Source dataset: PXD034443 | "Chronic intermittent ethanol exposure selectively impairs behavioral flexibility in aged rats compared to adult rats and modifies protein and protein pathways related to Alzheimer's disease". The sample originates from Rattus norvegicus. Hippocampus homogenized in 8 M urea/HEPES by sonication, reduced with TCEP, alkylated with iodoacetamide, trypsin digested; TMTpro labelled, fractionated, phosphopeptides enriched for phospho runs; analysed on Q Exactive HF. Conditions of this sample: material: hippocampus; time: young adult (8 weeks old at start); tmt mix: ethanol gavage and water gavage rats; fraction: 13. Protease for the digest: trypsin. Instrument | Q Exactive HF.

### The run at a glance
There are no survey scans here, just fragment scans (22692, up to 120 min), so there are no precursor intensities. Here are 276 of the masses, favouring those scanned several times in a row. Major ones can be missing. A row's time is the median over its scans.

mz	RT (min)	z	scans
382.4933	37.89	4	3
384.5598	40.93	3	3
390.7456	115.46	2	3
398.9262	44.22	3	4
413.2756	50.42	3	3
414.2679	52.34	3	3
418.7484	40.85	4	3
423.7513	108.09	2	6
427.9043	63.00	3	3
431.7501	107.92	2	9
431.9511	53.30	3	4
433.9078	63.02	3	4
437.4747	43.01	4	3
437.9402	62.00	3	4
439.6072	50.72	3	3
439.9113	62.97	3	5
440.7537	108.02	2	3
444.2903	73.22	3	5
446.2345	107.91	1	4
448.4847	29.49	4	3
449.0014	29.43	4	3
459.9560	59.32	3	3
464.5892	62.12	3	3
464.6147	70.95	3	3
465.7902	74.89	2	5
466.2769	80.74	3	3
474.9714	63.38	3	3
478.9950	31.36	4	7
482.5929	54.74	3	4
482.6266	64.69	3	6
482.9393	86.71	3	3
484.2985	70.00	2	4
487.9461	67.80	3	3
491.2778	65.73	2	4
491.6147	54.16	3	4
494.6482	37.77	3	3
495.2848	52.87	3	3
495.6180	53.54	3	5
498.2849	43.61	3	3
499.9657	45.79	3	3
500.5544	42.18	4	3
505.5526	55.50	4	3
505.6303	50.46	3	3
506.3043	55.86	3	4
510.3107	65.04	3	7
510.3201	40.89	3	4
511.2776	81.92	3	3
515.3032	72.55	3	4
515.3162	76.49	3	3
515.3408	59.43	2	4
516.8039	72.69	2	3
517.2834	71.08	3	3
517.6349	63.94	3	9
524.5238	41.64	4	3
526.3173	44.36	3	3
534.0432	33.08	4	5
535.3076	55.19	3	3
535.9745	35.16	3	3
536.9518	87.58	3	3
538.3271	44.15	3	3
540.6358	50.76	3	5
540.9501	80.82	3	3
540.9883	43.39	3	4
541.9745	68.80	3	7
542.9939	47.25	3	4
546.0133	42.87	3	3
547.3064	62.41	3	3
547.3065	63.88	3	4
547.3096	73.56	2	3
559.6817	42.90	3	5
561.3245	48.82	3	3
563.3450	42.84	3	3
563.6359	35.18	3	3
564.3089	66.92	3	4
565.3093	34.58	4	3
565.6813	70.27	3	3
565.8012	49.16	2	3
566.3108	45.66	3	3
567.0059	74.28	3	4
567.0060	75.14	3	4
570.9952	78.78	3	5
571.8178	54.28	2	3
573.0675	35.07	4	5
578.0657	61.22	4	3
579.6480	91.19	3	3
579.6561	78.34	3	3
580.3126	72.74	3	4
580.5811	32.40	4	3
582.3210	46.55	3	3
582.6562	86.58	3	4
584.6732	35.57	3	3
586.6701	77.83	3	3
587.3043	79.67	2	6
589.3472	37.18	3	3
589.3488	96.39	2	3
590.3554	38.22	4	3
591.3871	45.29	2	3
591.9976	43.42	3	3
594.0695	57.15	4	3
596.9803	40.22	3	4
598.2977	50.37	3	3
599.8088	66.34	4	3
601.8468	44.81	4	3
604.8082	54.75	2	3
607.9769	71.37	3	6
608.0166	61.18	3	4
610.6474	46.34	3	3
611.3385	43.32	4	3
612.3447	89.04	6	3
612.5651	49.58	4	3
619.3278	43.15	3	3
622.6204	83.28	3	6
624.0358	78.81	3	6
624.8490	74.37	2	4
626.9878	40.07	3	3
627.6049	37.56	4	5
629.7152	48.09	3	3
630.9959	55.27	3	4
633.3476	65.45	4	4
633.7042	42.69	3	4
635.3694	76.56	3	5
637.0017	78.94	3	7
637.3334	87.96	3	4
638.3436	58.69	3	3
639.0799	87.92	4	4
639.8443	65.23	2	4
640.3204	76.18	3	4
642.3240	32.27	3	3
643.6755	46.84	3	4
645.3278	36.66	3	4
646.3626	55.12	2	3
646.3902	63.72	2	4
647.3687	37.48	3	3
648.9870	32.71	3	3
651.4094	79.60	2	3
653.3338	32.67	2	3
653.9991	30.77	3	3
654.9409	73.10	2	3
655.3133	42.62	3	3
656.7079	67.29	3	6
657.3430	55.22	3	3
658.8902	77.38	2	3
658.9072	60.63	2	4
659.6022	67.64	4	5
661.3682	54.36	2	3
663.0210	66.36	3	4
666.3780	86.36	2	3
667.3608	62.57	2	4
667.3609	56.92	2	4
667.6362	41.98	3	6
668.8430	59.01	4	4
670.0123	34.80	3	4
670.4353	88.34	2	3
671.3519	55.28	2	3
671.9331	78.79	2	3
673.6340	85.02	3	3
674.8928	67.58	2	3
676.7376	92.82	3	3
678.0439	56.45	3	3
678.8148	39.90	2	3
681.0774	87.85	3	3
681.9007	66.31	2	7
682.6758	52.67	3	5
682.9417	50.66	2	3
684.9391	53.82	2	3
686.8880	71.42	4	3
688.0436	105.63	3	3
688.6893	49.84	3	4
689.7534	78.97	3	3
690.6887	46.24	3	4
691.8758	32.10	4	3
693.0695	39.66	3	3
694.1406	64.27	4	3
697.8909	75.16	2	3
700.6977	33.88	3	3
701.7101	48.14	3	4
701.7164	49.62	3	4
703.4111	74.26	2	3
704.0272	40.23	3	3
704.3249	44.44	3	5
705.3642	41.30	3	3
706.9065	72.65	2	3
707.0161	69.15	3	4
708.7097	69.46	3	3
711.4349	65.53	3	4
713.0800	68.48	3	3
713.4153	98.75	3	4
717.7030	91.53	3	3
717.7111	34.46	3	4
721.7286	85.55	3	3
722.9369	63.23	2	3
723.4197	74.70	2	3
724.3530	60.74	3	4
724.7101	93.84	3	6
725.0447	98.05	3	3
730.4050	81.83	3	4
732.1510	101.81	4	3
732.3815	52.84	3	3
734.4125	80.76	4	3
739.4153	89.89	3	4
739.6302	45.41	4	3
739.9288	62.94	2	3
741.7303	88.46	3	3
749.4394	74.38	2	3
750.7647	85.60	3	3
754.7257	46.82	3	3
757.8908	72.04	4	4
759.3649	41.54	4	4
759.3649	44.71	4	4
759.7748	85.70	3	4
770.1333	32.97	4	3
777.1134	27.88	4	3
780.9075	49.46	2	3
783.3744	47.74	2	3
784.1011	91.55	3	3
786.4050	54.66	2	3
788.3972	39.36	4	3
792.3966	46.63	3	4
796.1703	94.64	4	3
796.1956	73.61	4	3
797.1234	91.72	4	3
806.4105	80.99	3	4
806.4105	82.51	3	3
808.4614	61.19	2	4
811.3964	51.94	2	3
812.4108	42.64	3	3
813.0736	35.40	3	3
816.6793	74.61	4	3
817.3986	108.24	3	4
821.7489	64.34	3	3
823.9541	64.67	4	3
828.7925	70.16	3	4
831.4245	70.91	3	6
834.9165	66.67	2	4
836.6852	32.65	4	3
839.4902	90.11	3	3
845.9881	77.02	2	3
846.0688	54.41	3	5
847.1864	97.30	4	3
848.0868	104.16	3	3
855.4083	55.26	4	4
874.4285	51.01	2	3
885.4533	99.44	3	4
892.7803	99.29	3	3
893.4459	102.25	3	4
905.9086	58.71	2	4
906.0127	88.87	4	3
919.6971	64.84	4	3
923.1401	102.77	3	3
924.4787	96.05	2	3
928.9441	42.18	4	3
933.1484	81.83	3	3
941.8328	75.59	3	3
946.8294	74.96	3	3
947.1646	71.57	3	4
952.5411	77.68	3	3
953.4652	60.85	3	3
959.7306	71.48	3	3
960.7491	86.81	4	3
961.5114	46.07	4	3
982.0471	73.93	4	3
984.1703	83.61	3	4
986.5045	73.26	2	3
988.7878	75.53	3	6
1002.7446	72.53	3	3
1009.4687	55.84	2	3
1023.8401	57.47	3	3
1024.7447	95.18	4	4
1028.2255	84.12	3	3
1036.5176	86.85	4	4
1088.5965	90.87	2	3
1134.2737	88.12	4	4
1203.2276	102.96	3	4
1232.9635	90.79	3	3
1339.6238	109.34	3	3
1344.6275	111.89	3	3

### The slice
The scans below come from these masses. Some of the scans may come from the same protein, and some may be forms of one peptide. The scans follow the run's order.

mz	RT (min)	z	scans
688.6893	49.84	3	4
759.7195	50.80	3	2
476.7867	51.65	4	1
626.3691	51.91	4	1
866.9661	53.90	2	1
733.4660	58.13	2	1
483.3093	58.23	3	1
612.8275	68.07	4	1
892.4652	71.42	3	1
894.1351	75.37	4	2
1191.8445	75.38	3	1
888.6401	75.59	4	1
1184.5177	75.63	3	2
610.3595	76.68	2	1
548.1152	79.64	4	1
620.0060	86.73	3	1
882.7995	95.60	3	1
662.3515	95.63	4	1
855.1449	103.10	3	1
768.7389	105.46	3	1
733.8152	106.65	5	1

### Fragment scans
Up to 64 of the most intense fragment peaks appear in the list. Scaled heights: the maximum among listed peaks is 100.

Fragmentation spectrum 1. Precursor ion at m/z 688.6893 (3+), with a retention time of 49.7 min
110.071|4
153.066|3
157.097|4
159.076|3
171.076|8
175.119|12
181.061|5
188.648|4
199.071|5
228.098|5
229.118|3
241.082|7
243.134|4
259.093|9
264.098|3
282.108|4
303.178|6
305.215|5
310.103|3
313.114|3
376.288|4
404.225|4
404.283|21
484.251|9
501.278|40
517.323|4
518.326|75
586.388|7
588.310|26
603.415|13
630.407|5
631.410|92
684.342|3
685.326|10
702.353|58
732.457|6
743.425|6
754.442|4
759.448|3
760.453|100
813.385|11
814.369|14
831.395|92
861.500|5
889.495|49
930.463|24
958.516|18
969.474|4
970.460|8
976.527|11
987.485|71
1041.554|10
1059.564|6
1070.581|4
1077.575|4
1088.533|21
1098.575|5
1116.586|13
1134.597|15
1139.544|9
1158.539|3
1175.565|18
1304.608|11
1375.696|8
Peaks accounted for: int. GV at 157.10; int. TG at 159.08; y1+ at 175.12; int. VE at 229.12; int. EE-H2O at 241.08; int. LE at 243.13; int. EE at 259.09; y3+ at 303.18; cleaved tag at 305.22; a1+ at 376.29; y4+ at 404.23; b1+ at 404.28; y5-NH3+ at 484.25; y5+ at 501.28; b2+ at 518.33; y6+ at 588.31; a3+ at 603.42; b3+ at 631.41; y7-H2O+ at 684.34; y7-NH3+ at 685.33; y7+ at 702.35; a4+ at 732.46; b4-NH3+ at 743.43; b4+ at 760.45; y8-H2O+ at 813.39; y8-NH3+ at 814.37; y8+ at 831.40; a5+ at 861.50; b5+ at 889.50; y9+ at 930.46; b6-H2O+ at 958.52; y10-H2O+ at 969.47; y10-NH3+ at 970.46; b6+ at 976.53; y10+ at 987.49; b7-H2O+ at 1059.56; b7+ at 1077.58; y11+ at 1088.53; b8-H2O+ at 1116.59; b8+ at 1134.60; y12-NH3+ at 1158.54; y12+ at 1175.57; y13+ at 1304.61
Interpretation: [+304.2071]-VNLEESTGVENSPTGAR - 0.99

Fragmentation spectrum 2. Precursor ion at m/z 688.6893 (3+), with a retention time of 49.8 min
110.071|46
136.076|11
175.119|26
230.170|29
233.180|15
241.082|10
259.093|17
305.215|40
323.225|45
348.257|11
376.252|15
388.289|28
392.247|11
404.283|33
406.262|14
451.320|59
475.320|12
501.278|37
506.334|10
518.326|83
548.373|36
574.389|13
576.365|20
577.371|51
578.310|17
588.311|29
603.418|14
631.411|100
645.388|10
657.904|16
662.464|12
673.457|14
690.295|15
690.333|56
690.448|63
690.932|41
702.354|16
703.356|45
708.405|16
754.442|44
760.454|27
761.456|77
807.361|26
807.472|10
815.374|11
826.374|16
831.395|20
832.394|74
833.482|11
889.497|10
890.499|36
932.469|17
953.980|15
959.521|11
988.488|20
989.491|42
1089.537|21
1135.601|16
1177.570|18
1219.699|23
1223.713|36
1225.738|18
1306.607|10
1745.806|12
Same precursor as scan 1 and at about the same time. The peaks in common include that scan's b3+, b4+, b5+, y1+, y5+, y6+, y7+ and y8+.
Peaks accounted for: y1+ at 175.12; cleaved tag at 305.22; b1+ at 404.28; y5+ at 501.28; b2+ at 518.33; y6+ at 588.31; a3+ at 603.42; b3+ at 631.41; y7+ at 702.35; b4+ at 760.45; y8+ at 831.40; b5+ at 889.50
Interpretation: [+304.2071]-VNLEESTGVENSPTGAR - 0.99

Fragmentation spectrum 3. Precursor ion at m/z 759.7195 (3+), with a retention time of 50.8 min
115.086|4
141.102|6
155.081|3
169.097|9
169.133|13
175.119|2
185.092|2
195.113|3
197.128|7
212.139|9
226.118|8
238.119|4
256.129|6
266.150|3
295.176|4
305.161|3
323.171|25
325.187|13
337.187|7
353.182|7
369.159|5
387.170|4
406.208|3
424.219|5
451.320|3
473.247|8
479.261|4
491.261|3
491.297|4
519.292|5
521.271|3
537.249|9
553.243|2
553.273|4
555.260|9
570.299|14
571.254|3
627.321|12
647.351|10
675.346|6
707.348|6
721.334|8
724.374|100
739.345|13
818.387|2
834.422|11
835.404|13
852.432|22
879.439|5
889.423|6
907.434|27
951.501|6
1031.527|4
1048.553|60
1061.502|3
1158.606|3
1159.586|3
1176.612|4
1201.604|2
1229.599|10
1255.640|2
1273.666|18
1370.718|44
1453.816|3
Peaks accounted for: none
Interpretation: unknown

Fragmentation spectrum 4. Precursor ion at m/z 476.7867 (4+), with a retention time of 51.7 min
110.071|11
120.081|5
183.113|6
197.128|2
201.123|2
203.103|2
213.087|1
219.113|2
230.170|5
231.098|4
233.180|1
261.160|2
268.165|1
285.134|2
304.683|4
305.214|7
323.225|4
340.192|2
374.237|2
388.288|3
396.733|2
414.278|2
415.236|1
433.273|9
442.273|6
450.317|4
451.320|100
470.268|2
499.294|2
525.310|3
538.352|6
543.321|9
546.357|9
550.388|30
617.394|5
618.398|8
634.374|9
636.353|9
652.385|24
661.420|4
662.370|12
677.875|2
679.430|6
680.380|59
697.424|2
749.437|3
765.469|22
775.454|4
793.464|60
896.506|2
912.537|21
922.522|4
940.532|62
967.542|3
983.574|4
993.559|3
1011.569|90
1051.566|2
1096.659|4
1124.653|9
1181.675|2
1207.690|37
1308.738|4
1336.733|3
Peaks accounted for: imm(H) at 110.07; imm(F) at 120.08; int. TE-CO at 203.10; int. TE-H2O at 213.09; int. FA at 219.11; int. TE at 231.10; int. LF at 261.16; cleaved tag at 305.21; a1+ at 414.28; b1+ at 442.27; y1+ at 451.32; b2-H2O+ at 525.31; b2+ at 543.32; y2+ at 550.39; a3+ at 652.39; y3-H2O+ at 661.42; b3-H2O+ at 662.37; b9++ at 677.88; y3+ at 679.43; b3+ at 680.38; a4+ at 765.47; b4-H2O+ at 775.45; b4+ at 793.46; a5+ at 912.54; b5-H2O+ at 922.52; b5+ at 940.53; a6+ at 983.57; b6-H2O+ at 993.56; b6+ at 1011.57; a7+ at 1096.66; b7+ at 1124.65; b8-H2O+ at 1207.69; b9-H2O+ at 1336.73
Interpretation: [+304.2071]-HTHLFALTEVK[+304.2071] - 0.99

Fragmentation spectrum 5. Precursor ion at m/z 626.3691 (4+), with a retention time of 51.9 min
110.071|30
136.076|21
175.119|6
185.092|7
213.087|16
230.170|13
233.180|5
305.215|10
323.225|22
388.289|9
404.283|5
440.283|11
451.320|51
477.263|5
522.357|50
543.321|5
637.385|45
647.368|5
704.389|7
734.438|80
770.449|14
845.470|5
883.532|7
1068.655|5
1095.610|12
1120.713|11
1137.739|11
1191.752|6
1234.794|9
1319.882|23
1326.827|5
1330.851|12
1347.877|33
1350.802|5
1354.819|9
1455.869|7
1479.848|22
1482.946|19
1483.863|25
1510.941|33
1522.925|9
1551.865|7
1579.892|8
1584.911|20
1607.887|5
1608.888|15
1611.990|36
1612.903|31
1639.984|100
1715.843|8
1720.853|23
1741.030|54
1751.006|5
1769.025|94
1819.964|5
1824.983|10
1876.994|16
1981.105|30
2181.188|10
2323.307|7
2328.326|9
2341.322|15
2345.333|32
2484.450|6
Peaks accounted for: imm(Y) at 136.08; int. PD-CO at 185.09; int. PD at 213.09; cleaved tag at 305.22; y1+ at 451.32; y2+ at 522.36; y3+ at 637.39; y4+ at 734.44; y5-H2O+ at 845.47; b4-NH3+ at 1120.71; b4+ at 1137.74; b5+ at 1234.79; a6+ at 1319.88; b6-NH3+ at 1330.85; b6+ at 1347.88; a7+ at 1482.95; b7+ at 1510.94; a8+ at 1611.99; b8+ at 1639.98; a9+ at 1741.03; b9-H2O+ at 1751.01; b9+ at 1769.03; b11+ at 1981.11
Interpretation: [+304.2071]-RK[+304.2071]PFPLYEEPDAK[+304.2071] - 0.99

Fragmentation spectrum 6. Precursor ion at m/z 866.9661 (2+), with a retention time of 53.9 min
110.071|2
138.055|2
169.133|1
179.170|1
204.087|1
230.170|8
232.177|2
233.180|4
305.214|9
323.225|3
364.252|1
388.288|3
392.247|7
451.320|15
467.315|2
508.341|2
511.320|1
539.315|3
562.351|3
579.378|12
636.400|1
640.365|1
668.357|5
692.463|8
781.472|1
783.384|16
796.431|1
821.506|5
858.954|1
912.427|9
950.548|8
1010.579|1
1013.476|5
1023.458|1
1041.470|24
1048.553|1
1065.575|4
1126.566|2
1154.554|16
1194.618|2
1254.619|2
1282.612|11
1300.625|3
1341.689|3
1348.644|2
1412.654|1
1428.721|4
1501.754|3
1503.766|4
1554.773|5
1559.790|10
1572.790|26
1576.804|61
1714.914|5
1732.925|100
Peaks accounted for: cleaved tag at 305.21; a1+ at 364.25; b1+ at 392.25; y1+ at 451.32; a2+ at 511.32; b2+ at 539.32; y2-NH3+ at 562.35; y2+ at 579.38; a3+ at 640.37; b3+ at 668.36; y3+ at 692.46; b4+ at 783.38; y4+ at 821.51; b5+ at 912.43; y5+ at 950.55; a6+ at 1013.48; b6-H2O+ at 1023.46; b6+ at 1041.47; y6-NH3+ at 1048.55; y6+ at 1065.58; a7+ at 1126.57; b7+ at 1154.55; y7+ at 1194.62; a8+ at 1254.62; b8+ at 1282.61; y8+ at 1341.69; p+ at 1732.93
Interpretation: [+304.2071]-SFEDEEIQK[+304.2071] - 0.99

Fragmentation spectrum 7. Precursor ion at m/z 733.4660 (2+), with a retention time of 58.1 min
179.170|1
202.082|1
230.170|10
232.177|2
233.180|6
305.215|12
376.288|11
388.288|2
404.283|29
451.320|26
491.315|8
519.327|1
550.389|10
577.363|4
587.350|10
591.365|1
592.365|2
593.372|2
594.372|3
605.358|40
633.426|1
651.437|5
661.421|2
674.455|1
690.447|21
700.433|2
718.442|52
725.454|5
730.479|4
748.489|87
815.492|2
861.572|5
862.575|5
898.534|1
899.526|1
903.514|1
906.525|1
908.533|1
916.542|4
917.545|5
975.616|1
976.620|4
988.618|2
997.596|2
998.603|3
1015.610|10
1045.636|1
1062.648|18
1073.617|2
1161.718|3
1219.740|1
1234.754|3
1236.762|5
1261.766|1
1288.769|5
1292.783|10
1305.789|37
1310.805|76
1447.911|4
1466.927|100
Peaks accounted for: int. SN at 202.08; cleaved tag at 305.22; a1+ at 376.29; b1+ at 404.28; y1+ at 451.32; b2+ at 491.32; y2+ at 550.39; a3+ at 577.36; b3-H2O+ at 587.35; b3+ at 605.36; y3-H2O+ at 633.43; y3+ at 651.44; a4+ at 690.45; b4-H2O+ at 700.43; b4+ at 718.44; y4-H2O+ at 730.48; y4+ at 748.49; b5+ at 815.49; y5+ at 861.57; y5+ isotope at 862.58; b6-H2O+ at 898.53; b6+ at 916.54; y6+ at 975.62; b7-H2O+ at 997.60; b7+ at 1015.61; y7+ at 1062.65
Interpretation: [+304.2071]-VSNLPTVK[+304.2071] - 0.99

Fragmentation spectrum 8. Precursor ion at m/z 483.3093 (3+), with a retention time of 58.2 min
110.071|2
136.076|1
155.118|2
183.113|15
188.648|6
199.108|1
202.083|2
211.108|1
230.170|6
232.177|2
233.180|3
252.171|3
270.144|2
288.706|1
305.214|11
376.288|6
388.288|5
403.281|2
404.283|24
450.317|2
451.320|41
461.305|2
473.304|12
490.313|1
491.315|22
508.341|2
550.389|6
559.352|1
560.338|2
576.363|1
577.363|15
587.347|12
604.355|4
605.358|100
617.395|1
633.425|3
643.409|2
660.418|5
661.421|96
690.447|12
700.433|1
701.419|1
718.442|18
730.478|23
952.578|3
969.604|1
Compared with scan 7, this peptide measures about 18.01 Da lighter. The peaks in common include that scan's b1+, b2+, b3+, b4+, y1+ and y2+. Shifted by that mass: that scan's y3+ to 633.43, y4+ to 730.48.
Peaks accounted for: int. T[-18.0106]V-CO at 155.12; int. T[-18.0106]V at 183.11; int. SN at 202.08; cleaved tag at 305.21; a1+ at 376.29; b1+ at 404.28; y1+ at 451.32; b2-H2O+ at 473.30; b2+ at 491.32; y2+ at 550.39; a3+ at 577.36; b3-H2O+ at 587.35; b3+ at 605.36; y3+ at 633.43; a4+ at 690.45; b4-H2O+ at 700.43; b4-NH3+ at 701.42; b4+ at 718.44; y4+ at 730.48
Interpretation: [+304.2071]-VSNLPT[-18.0106]VK[+304.2071] - 0.90

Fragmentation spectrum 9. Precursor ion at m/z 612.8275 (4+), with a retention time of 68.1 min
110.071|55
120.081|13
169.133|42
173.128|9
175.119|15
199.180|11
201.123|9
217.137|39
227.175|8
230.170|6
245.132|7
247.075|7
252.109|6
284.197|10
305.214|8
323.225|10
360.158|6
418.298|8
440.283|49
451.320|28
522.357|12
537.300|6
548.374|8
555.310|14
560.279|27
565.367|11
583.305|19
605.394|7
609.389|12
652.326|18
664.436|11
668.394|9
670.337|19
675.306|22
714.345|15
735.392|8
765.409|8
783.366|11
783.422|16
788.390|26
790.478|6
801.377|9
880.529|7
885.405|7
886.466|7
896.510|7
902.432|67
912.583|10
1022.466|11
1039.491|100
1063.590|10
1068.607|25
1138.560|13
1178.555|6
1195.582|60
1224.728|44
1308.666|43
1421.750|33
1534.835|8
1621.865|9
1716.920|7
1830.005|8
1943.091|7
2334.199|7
Peaks accounted for: imm(H) at 110.07; int. SL-CO at 173.13; y1+ at 175.12; int. LL-CO at 199.18; int. SL at 201.12; int. LL at 227.18; int. MD at 247.08; int. HN at 252.11; int. LLG at 284.20; cleaved tag at 305.21; b1+ at 418.30; y4+ at 560.28; y5+ at 675.31; y6+ at 788.39; y7-NH3+ at 885.41; y7+ at 902.43; y8-NH3+ at 1022.47; y8+ at 1039.49; y9+ at 1138.56; y10-NH3+ at 1178.56; y10+ at 1195.58; y11+ at 1308.67; y12+ at 1421.75; y13+ at 1534.84; y14+ at 1621.87
Interpretation: [+304.2071]-IMDYSLLLGVHNIDQQER - 0.99

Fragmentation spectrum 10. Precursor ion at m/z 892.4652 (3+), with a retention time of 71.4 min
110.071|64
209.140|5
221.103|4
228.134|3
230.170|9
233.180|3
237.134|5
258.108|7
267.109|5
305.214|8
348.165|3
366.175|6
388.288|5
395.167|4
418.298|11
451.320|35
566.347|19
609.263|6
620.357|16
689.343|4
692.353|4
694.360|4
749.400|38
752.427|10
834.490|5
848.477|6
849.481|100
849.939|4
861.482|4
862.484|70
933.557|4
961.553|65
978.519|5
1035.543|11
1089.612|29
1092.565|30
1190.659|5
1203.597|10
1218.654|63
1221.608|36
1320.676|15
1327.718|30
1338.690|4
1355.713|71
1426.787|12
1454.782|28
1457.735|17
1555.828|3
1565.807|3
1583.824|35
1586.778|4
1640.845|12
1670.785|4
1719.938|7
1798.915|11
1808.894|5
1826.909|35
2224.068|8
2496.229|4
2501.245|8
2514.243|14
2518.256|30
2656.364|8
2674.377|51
Peaks accounted for: imm(H) at 110.07; int. HV-CO at 209.14; int. VQ at 228.13; int. HV at 237.13; int. QE at 258.11; int. EH at 267.11; cleaved tag at 305.21; int. EHV-H2O at 348.17; int. EHV at 366.18; int. QEH at 395.17; b1+ at 418.30; y1+ at 451.32; y2+ at 566.35; b3+ at 620.36; b4+ at 749.40; y3+ at 752.43; a5+ at 834.49; y4+ at 849.48; b5+ at 862.48; a6+ at 933.56; b6+ at 961.55; y5+ at 978.52; y6+ at 1035.54; b7+ at 1089.61; y7+ at 1092.57; a8+ at 1190.66; y8-H2O+ at 1203.60; b8+ at 1218.65; y8+ at 1221.61; y9+ at 1320.68; a9+ at 1327.72; b9-NH3+ at 1338.69; b9+ at 1355.71; a10+ at 1426.79; b10+ at 1454.78; y10+ at 1457.74; a11+ at 1555.83; b11-H2O+ at 1565.81; b11+ at 1583.82; y11+ at 1586.78; b12+ at 1640.85; a14+ at 1798.92; b14-H2O+ at 1808.89; b14+ at 1826.91
Interpretation: [+304.2071]-LSDELVQEHVEGGEPWDK[+304.2071] - 0.99

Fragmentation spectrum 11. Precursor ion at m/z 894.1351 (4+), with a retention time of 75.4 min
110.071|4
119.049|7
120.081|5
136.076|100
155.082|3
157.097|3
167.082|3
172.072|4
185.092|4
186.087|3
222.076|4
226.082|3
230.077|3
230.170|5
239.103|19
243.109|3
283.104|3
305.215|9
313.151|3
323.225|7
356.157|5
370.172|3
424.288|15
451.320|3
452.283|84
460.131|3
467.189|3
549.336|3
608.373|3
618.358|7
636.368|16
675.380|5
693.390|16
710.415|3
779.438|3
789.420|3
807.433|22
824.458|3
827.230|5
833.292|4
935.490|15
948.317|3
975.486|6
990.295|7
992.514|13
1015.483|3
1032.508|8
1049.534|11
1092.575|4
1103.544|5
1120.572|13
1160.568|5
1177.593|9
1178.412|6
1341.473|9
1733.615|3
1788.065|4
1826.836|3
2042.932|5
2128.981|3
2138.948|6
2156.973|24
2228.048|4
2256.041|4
Peaks accounted for: imm(F) at 120.08; imm(Y) at 136.08; int. GP at 155.08; int. PS-CO at 157.10; int. PS-H2O at 167.08; int. GN at 172.07; int. PS at 185.09; int. QG at 186.09; int. DN at 230.08; y2+ at 239.10; int. NQ at 243.11; cleaved tag at 305.22; int. PSQ at 313.15; int. PSGN at 356.16; int. GPSQ at 370.17; a1+ at 424.29; b1+ at 452.28; b2+ at 549.34; a3+ at 608.37; b3-H2O+ at 618.36; b3+ at 636.37; b4-H2O+ at 675.38; b4+ at 693.39; a5+ at 779.44; b5-H2O+ at 789.42; b5+ at 807.43; y7+ at 833.29; b6+ at 935.49; y8+ at 948.32; b7-NH3+ at 975.49; b7+ at 992.51; b8-NH3+ at 1032.51; b8+ at 1049.53; a9+ at 1092.58; b9-NH3+ at 1103.54; b9+ at 1120.57; b10-NH3+ at 1160.57; b10+ at 1177.59; y10+ at 1178.41; y11+ at 1341.47
Interpretation: [+304.2071]-FPSGNQGGAGPSQGSGGGTGGNVYTEDNDDDLYG and a sodium ion in place of a proton (+21.982 Da), position not fixed by the fragments - 0.40

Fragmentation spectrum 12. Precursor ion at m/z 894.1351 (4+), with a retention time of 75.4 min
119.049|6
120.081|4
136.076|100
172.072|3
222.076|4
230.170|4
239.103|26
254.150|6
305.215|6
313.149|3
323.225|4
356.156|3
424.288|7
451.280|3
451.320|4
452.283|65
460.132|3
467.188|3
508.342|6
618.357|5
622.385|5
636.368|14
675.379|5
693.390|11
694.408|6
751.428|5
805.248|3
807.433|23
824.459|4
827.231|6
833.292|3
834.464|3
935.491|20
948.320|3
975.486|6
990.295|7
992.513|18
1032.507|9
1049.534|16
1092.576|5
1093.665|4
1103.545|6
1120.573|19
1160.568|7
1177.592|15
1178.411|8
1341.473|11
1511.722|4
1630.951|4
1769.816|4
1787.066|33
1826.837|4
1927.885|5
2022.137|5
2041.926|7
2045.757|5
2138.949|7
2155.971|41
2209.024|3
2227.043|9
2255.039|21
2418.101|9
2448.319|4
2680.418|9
Peaks accounted for: none
Interpretation: not identified

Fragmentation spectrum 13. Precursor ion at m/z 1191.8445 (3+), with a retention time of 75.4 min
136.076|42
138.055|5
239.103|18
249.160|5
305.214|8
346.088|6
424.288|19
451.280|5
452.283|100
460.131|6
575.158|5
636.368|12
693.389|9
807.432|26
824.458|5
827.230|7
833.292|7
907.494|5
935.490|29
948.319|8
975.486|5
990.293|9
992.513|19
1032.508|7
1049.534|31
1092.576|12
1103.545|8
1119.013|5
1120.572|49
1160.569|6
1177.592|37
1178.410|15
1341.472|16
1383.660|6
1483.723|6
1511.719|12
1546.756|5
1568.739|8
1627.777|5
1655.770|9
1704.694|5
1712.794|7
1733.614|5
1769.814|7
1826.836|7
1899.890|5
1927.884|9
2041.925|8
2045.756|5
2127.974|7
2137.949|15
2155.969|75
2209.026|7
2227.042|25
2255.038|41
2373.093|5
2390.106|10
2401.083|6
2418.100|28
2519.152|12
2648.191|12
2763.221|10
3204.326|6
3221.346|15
Peaks accounted for: none
Interpretation: not identified

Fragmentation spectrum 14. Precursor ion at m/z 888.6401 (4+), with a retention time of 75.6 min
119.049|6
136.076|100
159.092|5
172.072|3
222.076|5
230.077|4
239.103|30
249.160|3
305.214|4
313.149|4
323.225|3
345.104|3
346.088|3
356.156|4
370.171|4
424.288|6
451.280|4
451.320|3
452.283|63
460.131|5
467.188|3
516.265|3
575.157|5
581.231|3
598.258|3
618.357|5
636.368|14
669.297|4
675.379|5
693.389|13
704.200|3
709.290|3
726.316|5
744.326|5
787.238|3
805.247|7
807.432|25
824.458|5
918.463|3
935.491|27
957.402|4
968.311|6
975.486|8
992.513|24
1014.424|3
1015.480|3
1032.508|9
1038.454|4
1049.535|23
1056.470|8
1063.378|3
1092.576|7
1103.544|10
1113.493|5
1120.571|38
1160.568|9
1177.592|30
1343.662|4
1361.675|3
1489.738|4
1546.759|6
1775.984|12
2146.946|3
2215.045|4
Peaks accounted for: imm(Y) at 136.08; int. GN at 172.07; int. DN at 230.08; y2+ at 239.10; cleaved tag at 305.21; int. PSQ at 313.15; int. DND at 345.10; int. DDD at 346.09; int. PSGN at 356.16; int. GPSQ at 370.17; a1+ at 424.29; b1+ at 452.28; int. DNDD at 460.13; b3-H2O+ at 618.36; b3+ at 636.37; b4-H2O+ at 675.38; b4+ at 693.39; b5+ at 807.43; b6-NH3+ at 918.46; b6+ at 935.49; b7-NH3+ at 975.49; b7+ at 992.51; b8-NH3+ at 1032.51; b8+ at 1049.54; a9+ at 1092.58; b9-NH3+ at 1103.54; b9+ at 1120.57; b10-NH3+ at 1160.57; b10+ at 1177.59; b12-H2O+ at 1343.66; b12+ at 1361.68; b13+ at 1489.74; b14+ at 1546.76; b23-H2O+ at 2215.05
Interpretation: [+304.2071]-FPSGNQGGAGPSQGSGGGTGGNVYTEDNDDDLYG - 0.90

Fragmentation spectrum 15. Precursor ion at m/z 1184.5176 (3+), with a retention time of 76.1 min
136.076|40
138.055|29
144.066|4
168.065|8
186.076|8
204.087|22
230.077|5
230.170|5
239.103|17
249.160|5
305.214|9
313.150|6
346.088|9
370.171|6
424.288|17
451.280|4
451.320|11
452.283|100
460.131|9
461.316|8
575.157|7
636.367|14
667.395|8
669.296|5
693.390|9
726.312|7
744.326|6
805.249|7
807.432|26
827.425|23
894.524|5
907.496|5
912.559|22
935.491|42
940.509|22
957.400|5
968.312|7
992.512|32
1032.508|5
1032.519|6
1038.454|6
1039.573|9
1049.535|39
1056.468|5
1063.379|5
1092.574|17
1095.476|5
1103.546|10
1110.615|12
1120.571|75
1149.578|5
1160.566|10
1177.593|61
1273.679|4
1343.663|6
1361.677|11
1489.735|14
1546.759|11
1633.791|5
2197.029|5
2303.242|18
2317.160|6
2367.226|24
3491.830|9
The same neutral mass as scan 14, at another charge and at about the same time. Shared peaks include scan 14's b7+, b8+, b9+, b10+, b12+, b13+, b14+ and y2+.
Peaks accounted for: imm(Y) at 136.08; int. DN at 230.08; y2+ at 239.10; cleaved tag at 305.21; int. PSQ at 313.15; int. DDD at 346.09; int. GPSQ at 370.17; a1+ at 424.29; b1+ at 452.28; int. DNDD at 460.13; b3+ at 636.37; b4+ at 693.39; b5+ at 807.43; a6+ at 907.50; b6+ at 935.49; b7+ at 992.51; b8-NH3+ at 1032.51; b8+ at 1049.54; a9+ at 1092.57; b9-NH3+ at 1103.55; b9+ at 1120.57; b10-NH3+ at 1160.57; b10+ at 1177.59; b12-H2O+ at 1343.66; b12+ at 1361.68; b13+ at 1489.74; b14+ at 1546.76; b15+ at 1633.79
Interpretation: [+304.2071]-FPSGNQGGAGPSQGSGGGTGGNVYTEDNDDDLYG - 0.90

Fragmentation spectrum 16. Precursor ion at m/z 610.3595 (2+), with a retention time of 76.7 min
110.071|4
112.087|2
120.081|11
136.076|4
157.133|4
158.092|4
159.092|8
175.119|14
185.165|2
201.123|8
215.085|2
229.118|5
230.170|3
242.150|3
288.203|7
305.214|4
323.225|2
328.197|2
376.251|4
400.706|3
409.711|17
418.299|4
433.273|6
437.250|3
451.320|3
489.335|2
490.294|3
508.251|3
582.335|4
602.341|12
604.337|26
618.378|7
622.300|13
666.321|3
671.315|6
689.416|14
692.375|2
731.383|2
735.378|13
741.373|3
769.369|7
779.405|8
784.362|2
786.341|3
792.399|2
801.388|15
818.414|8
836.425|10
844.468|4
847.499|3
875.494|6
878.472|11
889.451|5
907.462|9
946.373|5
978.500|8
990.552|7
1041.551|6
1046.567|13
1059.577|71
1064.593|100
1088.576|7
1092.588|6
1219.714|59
Peaks accounted for: imm(R-NH3) at 112.09; y1-NH3+ at 158.09; imm(W) at 159.09; y1+ at 175.12; cleaved tag at 305.21; y3-NH3+ at 328.20; b1+ at 376.25; b2+ at 489.34; y5+ at 602.34; b3+ at 618.38; b4+ at 689.42; y6+ at 731.38; y7+ at 844.47; a5+ at 847.50; b5+ at 875.49; p+ at 1219.71
Interpretation: [+304.2071]-ALEAWLGR - 0.80

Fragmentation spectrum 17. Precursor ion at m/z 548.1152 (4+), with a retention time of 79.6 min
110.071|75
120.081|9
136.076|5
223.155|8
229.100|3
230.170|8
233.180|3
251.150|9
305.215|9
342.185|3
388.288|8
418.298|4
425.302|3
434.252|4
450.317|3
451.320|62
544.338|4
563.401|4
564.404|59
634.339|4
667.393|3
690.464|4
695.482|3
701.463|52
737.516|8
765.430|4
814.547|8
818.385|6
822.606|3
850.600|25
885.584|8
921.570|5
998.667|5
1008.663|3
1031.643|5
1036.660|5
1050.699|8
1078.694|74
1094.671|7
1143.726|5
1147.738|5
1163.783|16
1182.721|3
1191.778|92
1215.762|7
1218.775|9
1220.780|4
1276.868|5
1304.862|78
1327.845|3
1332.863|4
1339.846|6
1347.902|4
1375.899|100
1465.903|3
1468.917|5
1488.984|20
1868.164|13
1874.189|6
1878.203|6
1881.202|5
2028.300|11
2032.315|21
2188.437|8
Peaks accounted for: imm(H) at 110.07; int. LH-CO at 223.16; int. PM at 229.10; int. LH at 251.15; cleaved tag at 305.22; int. LPM at 342.19; y1+ at 451.32; y2+ at 564.40; y3+ at 701.46; b1+ at 737.52; y4+ at 814.55; a2+ at 822.61; b2+ at 850.60; y5+ at 885.58; y6+ at 998.67; a4+ at 1050.70; b4+ at 1078.69; a5+ at 1163.78; b5+ at 1191.78; a6+ at 1276.87; b6+ at 1304.86; y9+ at 1339.85; a7+ at 1347.90; b7+ at 1375.90; b8+ at 1488.98
Interpretation: [+304.2071]-K[+304.2071]LPMILALHLK[+304.2071] - 0.99

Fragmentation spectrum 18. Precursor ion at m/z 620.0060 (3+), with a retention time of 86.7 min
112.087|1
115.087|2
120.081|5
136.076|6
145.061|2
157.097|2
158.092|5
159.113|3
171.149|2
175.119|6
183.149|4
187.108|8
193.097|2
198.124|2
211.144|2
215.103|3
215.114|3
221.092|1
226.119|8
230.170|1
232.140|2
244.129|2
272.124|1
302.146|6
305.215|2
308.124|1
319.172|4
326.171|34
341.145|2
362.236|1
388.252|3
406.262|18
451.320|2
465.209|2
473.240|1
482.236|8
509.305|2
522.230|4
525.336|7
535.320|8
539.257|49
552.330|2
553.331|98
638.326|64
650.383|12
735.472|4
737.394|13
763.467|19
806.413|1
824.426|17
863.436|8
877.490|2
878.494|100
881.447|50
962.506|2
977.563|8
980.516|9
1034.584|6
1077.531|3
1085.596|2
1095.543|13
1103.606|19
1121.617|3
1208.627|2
Peaks accounted for: imm(R-NH3) at 112.09; imm(F) at 120.08; imm(Y) at 136.08; int. GS at 145.06; int. VG at 157.10; y1-NH3+ at 158.09; int. SV-CO at 159.11; y1+ at 175.12; int. PL-CO at 183.15; int. SV at 187.11; int. GY-CO at 193.10; int. PL at 211.14; int. DV at 215.10; y2-NH3+ at 215.11; int. GY at 221.09; int. VGS-H2O at 226.12; y2+ at 232.14; int. VGS at 244.13; int. DVG at 272.12; y3-NH3+ at 302.15; cleaved tag at 305.22; int. GYS at 308.12; y3+ at 319.17; int. PLD at 326.17; b1+ at 406.26; y4-NH3+ at 465.21; int. FPLD at 473.24; y4+ at 482.24; y5-NH3+ at 522.23; a2+ at 525.34; b2-H2O+ at 535.32; y5+ at 539.26; b2+ at 553.33; y6+ at 638.33; b3+ at 650.38; a4+ at 735.47; y7+ at 737.39; b4+ at 763.47; y8-H2O+ at 806.41; y8+ at 824.43; y9-H2O+ at 863.44; b5+ at 878.49; y9+ at 881.45; y10-H2O+ at 962.51; b6+ at 977.56; y10+ at 980.52; b7+ at 1034.58; y11-H2O+ at 1077.53; y11+ at 1095.54; b8-H2O+ at 1103.61; b8+ at 1121.62; y12+ at 1208.63
Interpretation: [+304.2071]-TFPLDVGSVVGYSGR - 0.99

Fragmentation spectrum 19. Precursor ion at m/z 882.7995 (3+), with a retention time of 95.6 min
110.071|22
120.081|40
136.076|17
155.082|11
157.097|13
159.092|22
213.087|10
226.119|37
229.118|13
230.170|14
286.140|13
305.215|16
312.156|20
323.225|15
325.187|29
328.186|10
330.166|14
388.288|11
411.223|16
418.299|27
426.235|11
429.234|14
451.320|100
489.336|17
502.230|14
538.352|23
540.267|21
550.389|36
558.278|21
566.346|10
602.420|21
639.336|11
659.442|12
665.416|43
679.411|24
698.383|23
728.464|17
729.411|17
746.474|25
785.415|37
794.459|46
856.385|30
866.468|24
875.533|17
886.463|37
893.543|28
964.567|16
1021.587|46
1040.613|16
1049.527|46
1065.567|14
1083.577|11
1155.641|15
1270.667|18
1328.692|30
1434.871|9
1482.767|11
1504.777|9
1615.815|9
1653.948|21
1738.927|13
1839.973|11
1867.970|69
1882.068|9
Peaks accounted for: imm(W) at 159.09; b2-H2O+ at 213.09; int. DIG at 286.14; cleaved tag at 305.22; b3-H2O+ at 312.16; int. VPQ at 325.19; int. VVE at 328.19; b3+ at 330.17; b4-H2O+ at 411.22; int. PQVT at 426.24; b4+ at 429.23; y1+ at 451.32; b5-H2O+ at 540.27; y2+ at 550.39; b5+ at 558.28; b6-H2O+ at 639.34; y3+ at 665.42; y4+ at 794.46; y6+ at 964.57; y7+ at 1021.59
Interpretation: ETVVEVPQVTWEDIGGLEDVK[+304.2071] - 0.90

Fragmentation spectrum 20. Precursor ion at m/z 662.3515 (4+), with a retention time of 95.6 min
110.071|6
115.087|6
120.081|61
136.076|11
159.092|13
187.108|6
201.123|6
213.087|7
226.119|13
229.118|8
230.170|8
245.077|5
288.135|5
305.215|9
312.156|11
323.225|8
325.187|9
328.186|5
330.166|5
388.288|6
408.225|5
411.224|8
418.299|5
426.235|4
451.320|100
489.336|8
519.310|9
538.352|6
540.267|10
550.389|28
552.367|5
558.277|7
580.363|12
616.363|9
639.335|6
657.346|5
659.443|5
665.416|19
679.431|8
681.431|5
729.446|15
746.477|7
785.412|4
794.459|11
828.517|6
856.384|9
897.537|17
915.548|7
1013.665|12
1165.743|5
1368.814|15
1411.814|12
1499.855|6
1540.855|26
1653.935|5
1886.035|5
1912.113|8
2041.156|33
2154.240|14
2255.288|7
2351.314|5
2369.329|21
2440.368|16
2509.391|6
Same neutral mass as scan 19, in a different charge state and at about the same time. The peaks in common include that scan's b3+, b5+, y1+, y2+, y3+ and y4+.
Peaks accounted for: imm(W) at 159.09; b2-H2O+ at 213.09; cleaved tag at 305.22; b3-H2O+ at 312.16; int. VPQ at 325.19; int. VVE at 328.19; b3+ at 330.17; b4-H2O+ at 411.22; int. PQVT at 426.24; y1+ at 451.32; b5-H2O+ at 540.27; y2+ at 550.39; b5+ at 558.28; b6-H2O+ at 639.34; b6+ at 657.35; y3+ at 665.42; y4+ at 794.46
Interpretation: ETVVEVPQVTWEDIGGLEDVK[+304.2071] - 0.90

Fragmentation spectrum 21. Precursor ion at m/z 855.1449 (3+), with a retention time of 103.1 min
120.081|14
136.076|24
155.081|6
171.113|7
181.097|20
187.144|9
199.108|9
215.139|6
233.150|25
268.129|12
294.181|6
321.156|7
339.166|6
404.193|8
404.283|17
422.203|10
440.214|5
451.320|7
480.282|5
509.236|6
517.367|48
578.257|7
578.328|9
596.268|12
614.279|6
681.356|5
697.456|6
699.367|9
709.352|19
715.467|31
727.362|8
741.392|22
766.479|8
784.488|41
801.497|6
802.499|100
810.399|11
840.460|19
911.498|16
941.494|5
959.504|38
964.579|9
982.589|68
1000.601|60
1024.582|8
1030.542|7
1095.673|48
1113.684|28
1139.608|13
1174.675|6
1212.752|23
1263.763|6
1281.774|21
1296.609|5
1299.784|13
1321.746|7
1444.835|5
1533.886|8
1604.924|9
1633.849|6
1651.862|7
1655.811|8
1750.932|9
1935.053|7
Peaks accounted for: imm(Y) at 136.08; int. PG at 155.08; int. PT-CO at 171.11; int. PT-H2O at 181.10; int. PT at 199.11; y2-H2O+ at 215.14; y2+ at 233.15; int. PGPS at 339.17; b1+ at 404.28; int. PGPST at 440.21; b2+ at 517.37; b4-H2O+ at 697.46; b4+ at 715.47; b5-H2O+ at 784.49; b5+ at 802.50; y10-H2O+ at 941.49; y10+ at 959.50; b7-H2O+ at 982.59; b7+ at 1000.60; y11+ at 1030.54; b8-H2O+ at 1095.67; b8+ at 1113.68; b9+ at 1212.75; b10-H2O+ at 1281.77; b10+ at 1299.78; b11-H2O+ at 1444.84; b12+ at 1533.89; b13+ at 1604.92
Interpretation: [+304.2071]-VLPTSPTLVSYAAPGPSTSSITI - 0.99

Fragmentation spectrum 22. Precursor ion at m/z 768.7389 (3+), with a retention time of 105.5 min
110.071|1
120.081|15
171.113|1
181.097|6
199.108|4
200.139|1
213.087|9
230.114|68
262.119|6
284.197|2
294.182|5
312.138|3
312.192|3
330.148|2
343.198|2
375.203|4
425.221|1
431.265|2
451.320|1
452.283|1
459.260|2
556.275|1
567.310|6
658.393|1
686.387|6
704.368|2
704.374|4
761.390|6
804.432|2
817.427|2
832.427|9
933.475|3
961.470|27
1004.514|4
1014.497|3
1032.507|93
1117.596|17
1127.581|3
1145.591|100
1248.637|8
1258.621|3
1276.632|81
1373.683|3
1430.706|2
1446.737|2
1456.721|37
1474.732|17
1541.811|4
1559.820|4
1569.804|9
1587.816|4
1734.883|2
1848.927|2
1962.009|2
Peaks accounted for: imm(H) at 110.07; imm(F) at 120.08; int. PT-CO at 171.11; int. PT-H2O at 181.10; int. PT at 199.11; y2-NH3+ at 213.09; y2+ at 230.11; int. FN at 262.12; int. PTI-H2O at 294.18; int. MPT-H2O at 312.14; int. PTI at 312.19; int. MPT at 330.15; y3+ at 343.20; int. IFN at 375.20; b1+ at 452.28; int. PTIF at 459.26; b2+ at 567.31; int. PTIFNL at 686.39; b3+ at 704.37; b4+ at 761.39; a5+ at 804.43; b5+ at 832.43; a6+ at 933.48; b6+ at 961.47; a7+ at 1004.51; b7-H2O+ at 1014.50; b7+ at 1032.51; a8+ at 1117.60; b8-H2O+ at 1127.58; b8+ at 1145.59; a9+ at 1248.64; b9-H2O+ at 1258.62; b9+ at 1276.63; b10+ at 1373.68; a11+ at 1446.74; b11-H2O+ at 1456.72; b11+ at 1474.73; a12+ at 1559.82; b12-H2O+ at 1569.80; b12+ at 1587.82; b13+ at 1734.88; b14+ at 1848.93; b15+ at 1962.01
Interpretation: [+304.2071]-FDHGAEAIMPTIFNLIPN - 0.99

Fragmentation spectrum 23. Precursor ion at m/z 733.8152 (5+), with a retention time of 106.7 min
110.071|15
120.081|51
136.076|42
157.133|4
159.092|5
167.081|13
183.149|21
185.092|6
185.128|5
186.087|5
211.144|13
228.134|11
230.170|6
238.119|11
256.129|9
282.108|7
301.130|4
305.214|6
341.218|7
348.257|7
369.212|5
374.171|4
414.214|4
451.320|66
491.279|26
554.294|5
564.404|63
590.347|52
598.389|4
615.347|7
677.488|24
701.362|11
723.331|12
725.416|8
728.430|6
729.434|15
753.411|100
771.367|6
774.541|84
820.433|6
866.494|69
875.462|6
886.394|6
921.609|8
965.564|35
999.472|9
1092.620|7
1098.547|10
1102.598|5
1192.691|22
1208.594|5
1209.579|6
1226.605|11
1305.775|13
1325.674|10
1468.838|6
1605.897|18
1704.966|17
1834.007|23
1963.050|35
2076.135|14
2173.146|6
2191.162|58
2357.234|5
Peaks accounted for: imm(H) at 110.07; imm(F) at 120.08; imm(Y) at 136.08; int. AL-CO at 157.13; int. PS-H2O at 167.08; int. PL-CO at 183.15; int. PS at 185.09; int. AL at 185.13; int. AN at 186.09; int. PL at 211.14; int. VQ at 228.13; int. PSA-H2O at 238.12; int. PSA at 256.13; int. YH at 301.13; cleaved tag at 305.21; int. LVQ at 341.22; a1+ at 348.26; int. PSAL at 369.21; int. LYH at 414.21; y1+ at 451.32; b2+ at 491.28; int. PSALAN at 554.29; y2+ at 564.40; b3+ at 590.35; y3+ at 677.49; a4+ at 725.42; y11-NH3++ at 729.43; b4+ at 753.41; y4+ at 774.54; b5+ at 866.49; y5+ at 921.61; b6+ at 965.56; b8+ at 1192.69; b9+ at 1305.78; b10+ at 1468.84; b11+ at 1605.90; b12+ at 1704.97; b13+ at 1834.01; b14+ at 1963.05; b15+ at 2076.14; b16-H2O+ at 2173.15; b16+ at 2191.16; b18-H2O+ at 2357.23
Interpretation: [+304.2071]-ADVYLVQVLYHVEELDPSALANFPLLK[+304.2071] - 0.99

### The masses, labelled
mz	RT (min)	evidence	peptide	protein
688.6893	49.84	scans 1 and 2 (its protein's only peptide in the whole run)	[+304.2071]-VNLEESTGVENSPTGAR	Scfd1 (rests on one peptide)
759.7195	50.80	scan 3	unknown	-
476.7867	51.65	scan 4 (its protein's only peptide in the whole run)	[+304.2071]-HTHLFALTEVK[+304.2071]	T-kininogen 2 (P08932) (rests on one peptide)
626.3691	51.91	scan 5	[+304.2071]-RK[+304.2071]PFPLYEEPDAK[+304.2071]	Akap8
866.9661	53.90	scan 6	[+304.2071]-SFEDEEIQK[+304.2071]	Akap8
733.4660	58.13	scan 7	[+304.2071]-VSNLPTVK[+304.2071]	Gsta3 (or a close relative)
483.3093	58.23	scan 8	[+304.2071]-VSNLPT[-18.0106]VK[+304.2071]	Gsta3 (or a close relative)
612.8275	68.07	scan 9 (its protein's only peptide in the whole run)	[+304.2071]-IMDYSLLLGVHNIDQQER	Pip5k1c (rests on one peptide)
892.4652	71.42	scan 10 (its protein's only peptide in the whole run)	[+304.2071]-LSDELVQEHVEGGEPWDK[+304.2071]	Asmtl (rests on one peptide)
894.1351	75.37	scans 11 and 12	[+304.2071]-FPSGNQGGAGPSQGSGGGTGGNVYTEDNDDDLYG, carrying a sodium ion in place of a proton (+21.982 Da) at an undetermined site (only a guess)	Vcp, if the peptide is right
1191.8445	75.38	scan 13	unknown	-
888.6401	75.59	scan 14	[+304.2071]-FPSGNQGGAGPSQGSGGGTGGNVYTEDNDDDLYG	Vcp
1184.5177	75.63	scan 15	[+304.2071]-FPSGNQGGAGPSQGSGGGTGGNVYTEDNDDDLYG	Vcp
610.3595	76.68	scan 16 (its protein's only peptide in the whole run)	[+304.2071]-ALEAWLGR (uncertain)	Btbd17, if the peptide is right (rests on one peptide)
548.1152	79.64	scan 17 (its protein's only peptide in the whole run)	[+304.2071]-K[+304.2071]LPMILALHLK[+304.2071]	Usp12 (or a close relative) (rests on one peptide)
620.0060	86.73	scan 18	[+304.2071]-TFPLDVGSVVGYSGR	Prep
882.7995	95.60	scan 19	ETVVEVPQVTWEDIGGLEDVK[+304.2071]	Vcp
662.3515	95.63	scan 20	ETVVEVPQVTWEDIGGLEDVK[+304.2071]	Vcp
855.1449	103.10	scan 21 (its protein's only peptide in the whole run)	[+304.2071]-VLPTSPTLVSYAAPGPSTSSITI	Uncharacterized protein RGD1311757_predicted (A6IJ38) (rests on one peptide)
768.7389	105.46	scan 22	[+304.2071]-FDHGAEAIMPTIFNLIPN	Clasp1
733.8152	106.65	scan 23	[+304.2071]-ADVYLVQVLYHVEELDPSALANFPLLK[+304.2071]	Gsta3

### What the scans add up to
- Scans 5 and 6: 2 peptides of A-kinase anchor protein 8 (Akap8, Q63014). These scans cover residues 303-315 and 397-405 of its 687 residues.
- Scans 7, 8 and 23: 2 peptides of Glutathione S-transferase alpha-3 (Gsta3, P04904). These scans cover residues 156-182 and 188-195 of its 221 residues. 1 of the peptides could also come from a close relative.
- Scans 14, 15, 19 and 20: 2 peptides of Transitional endoplasmic reticulum ATPase (Vcp, P46462). These scans cover residues 466-486 and 773-806 of its 806 residues. Scan 11 may belong here too.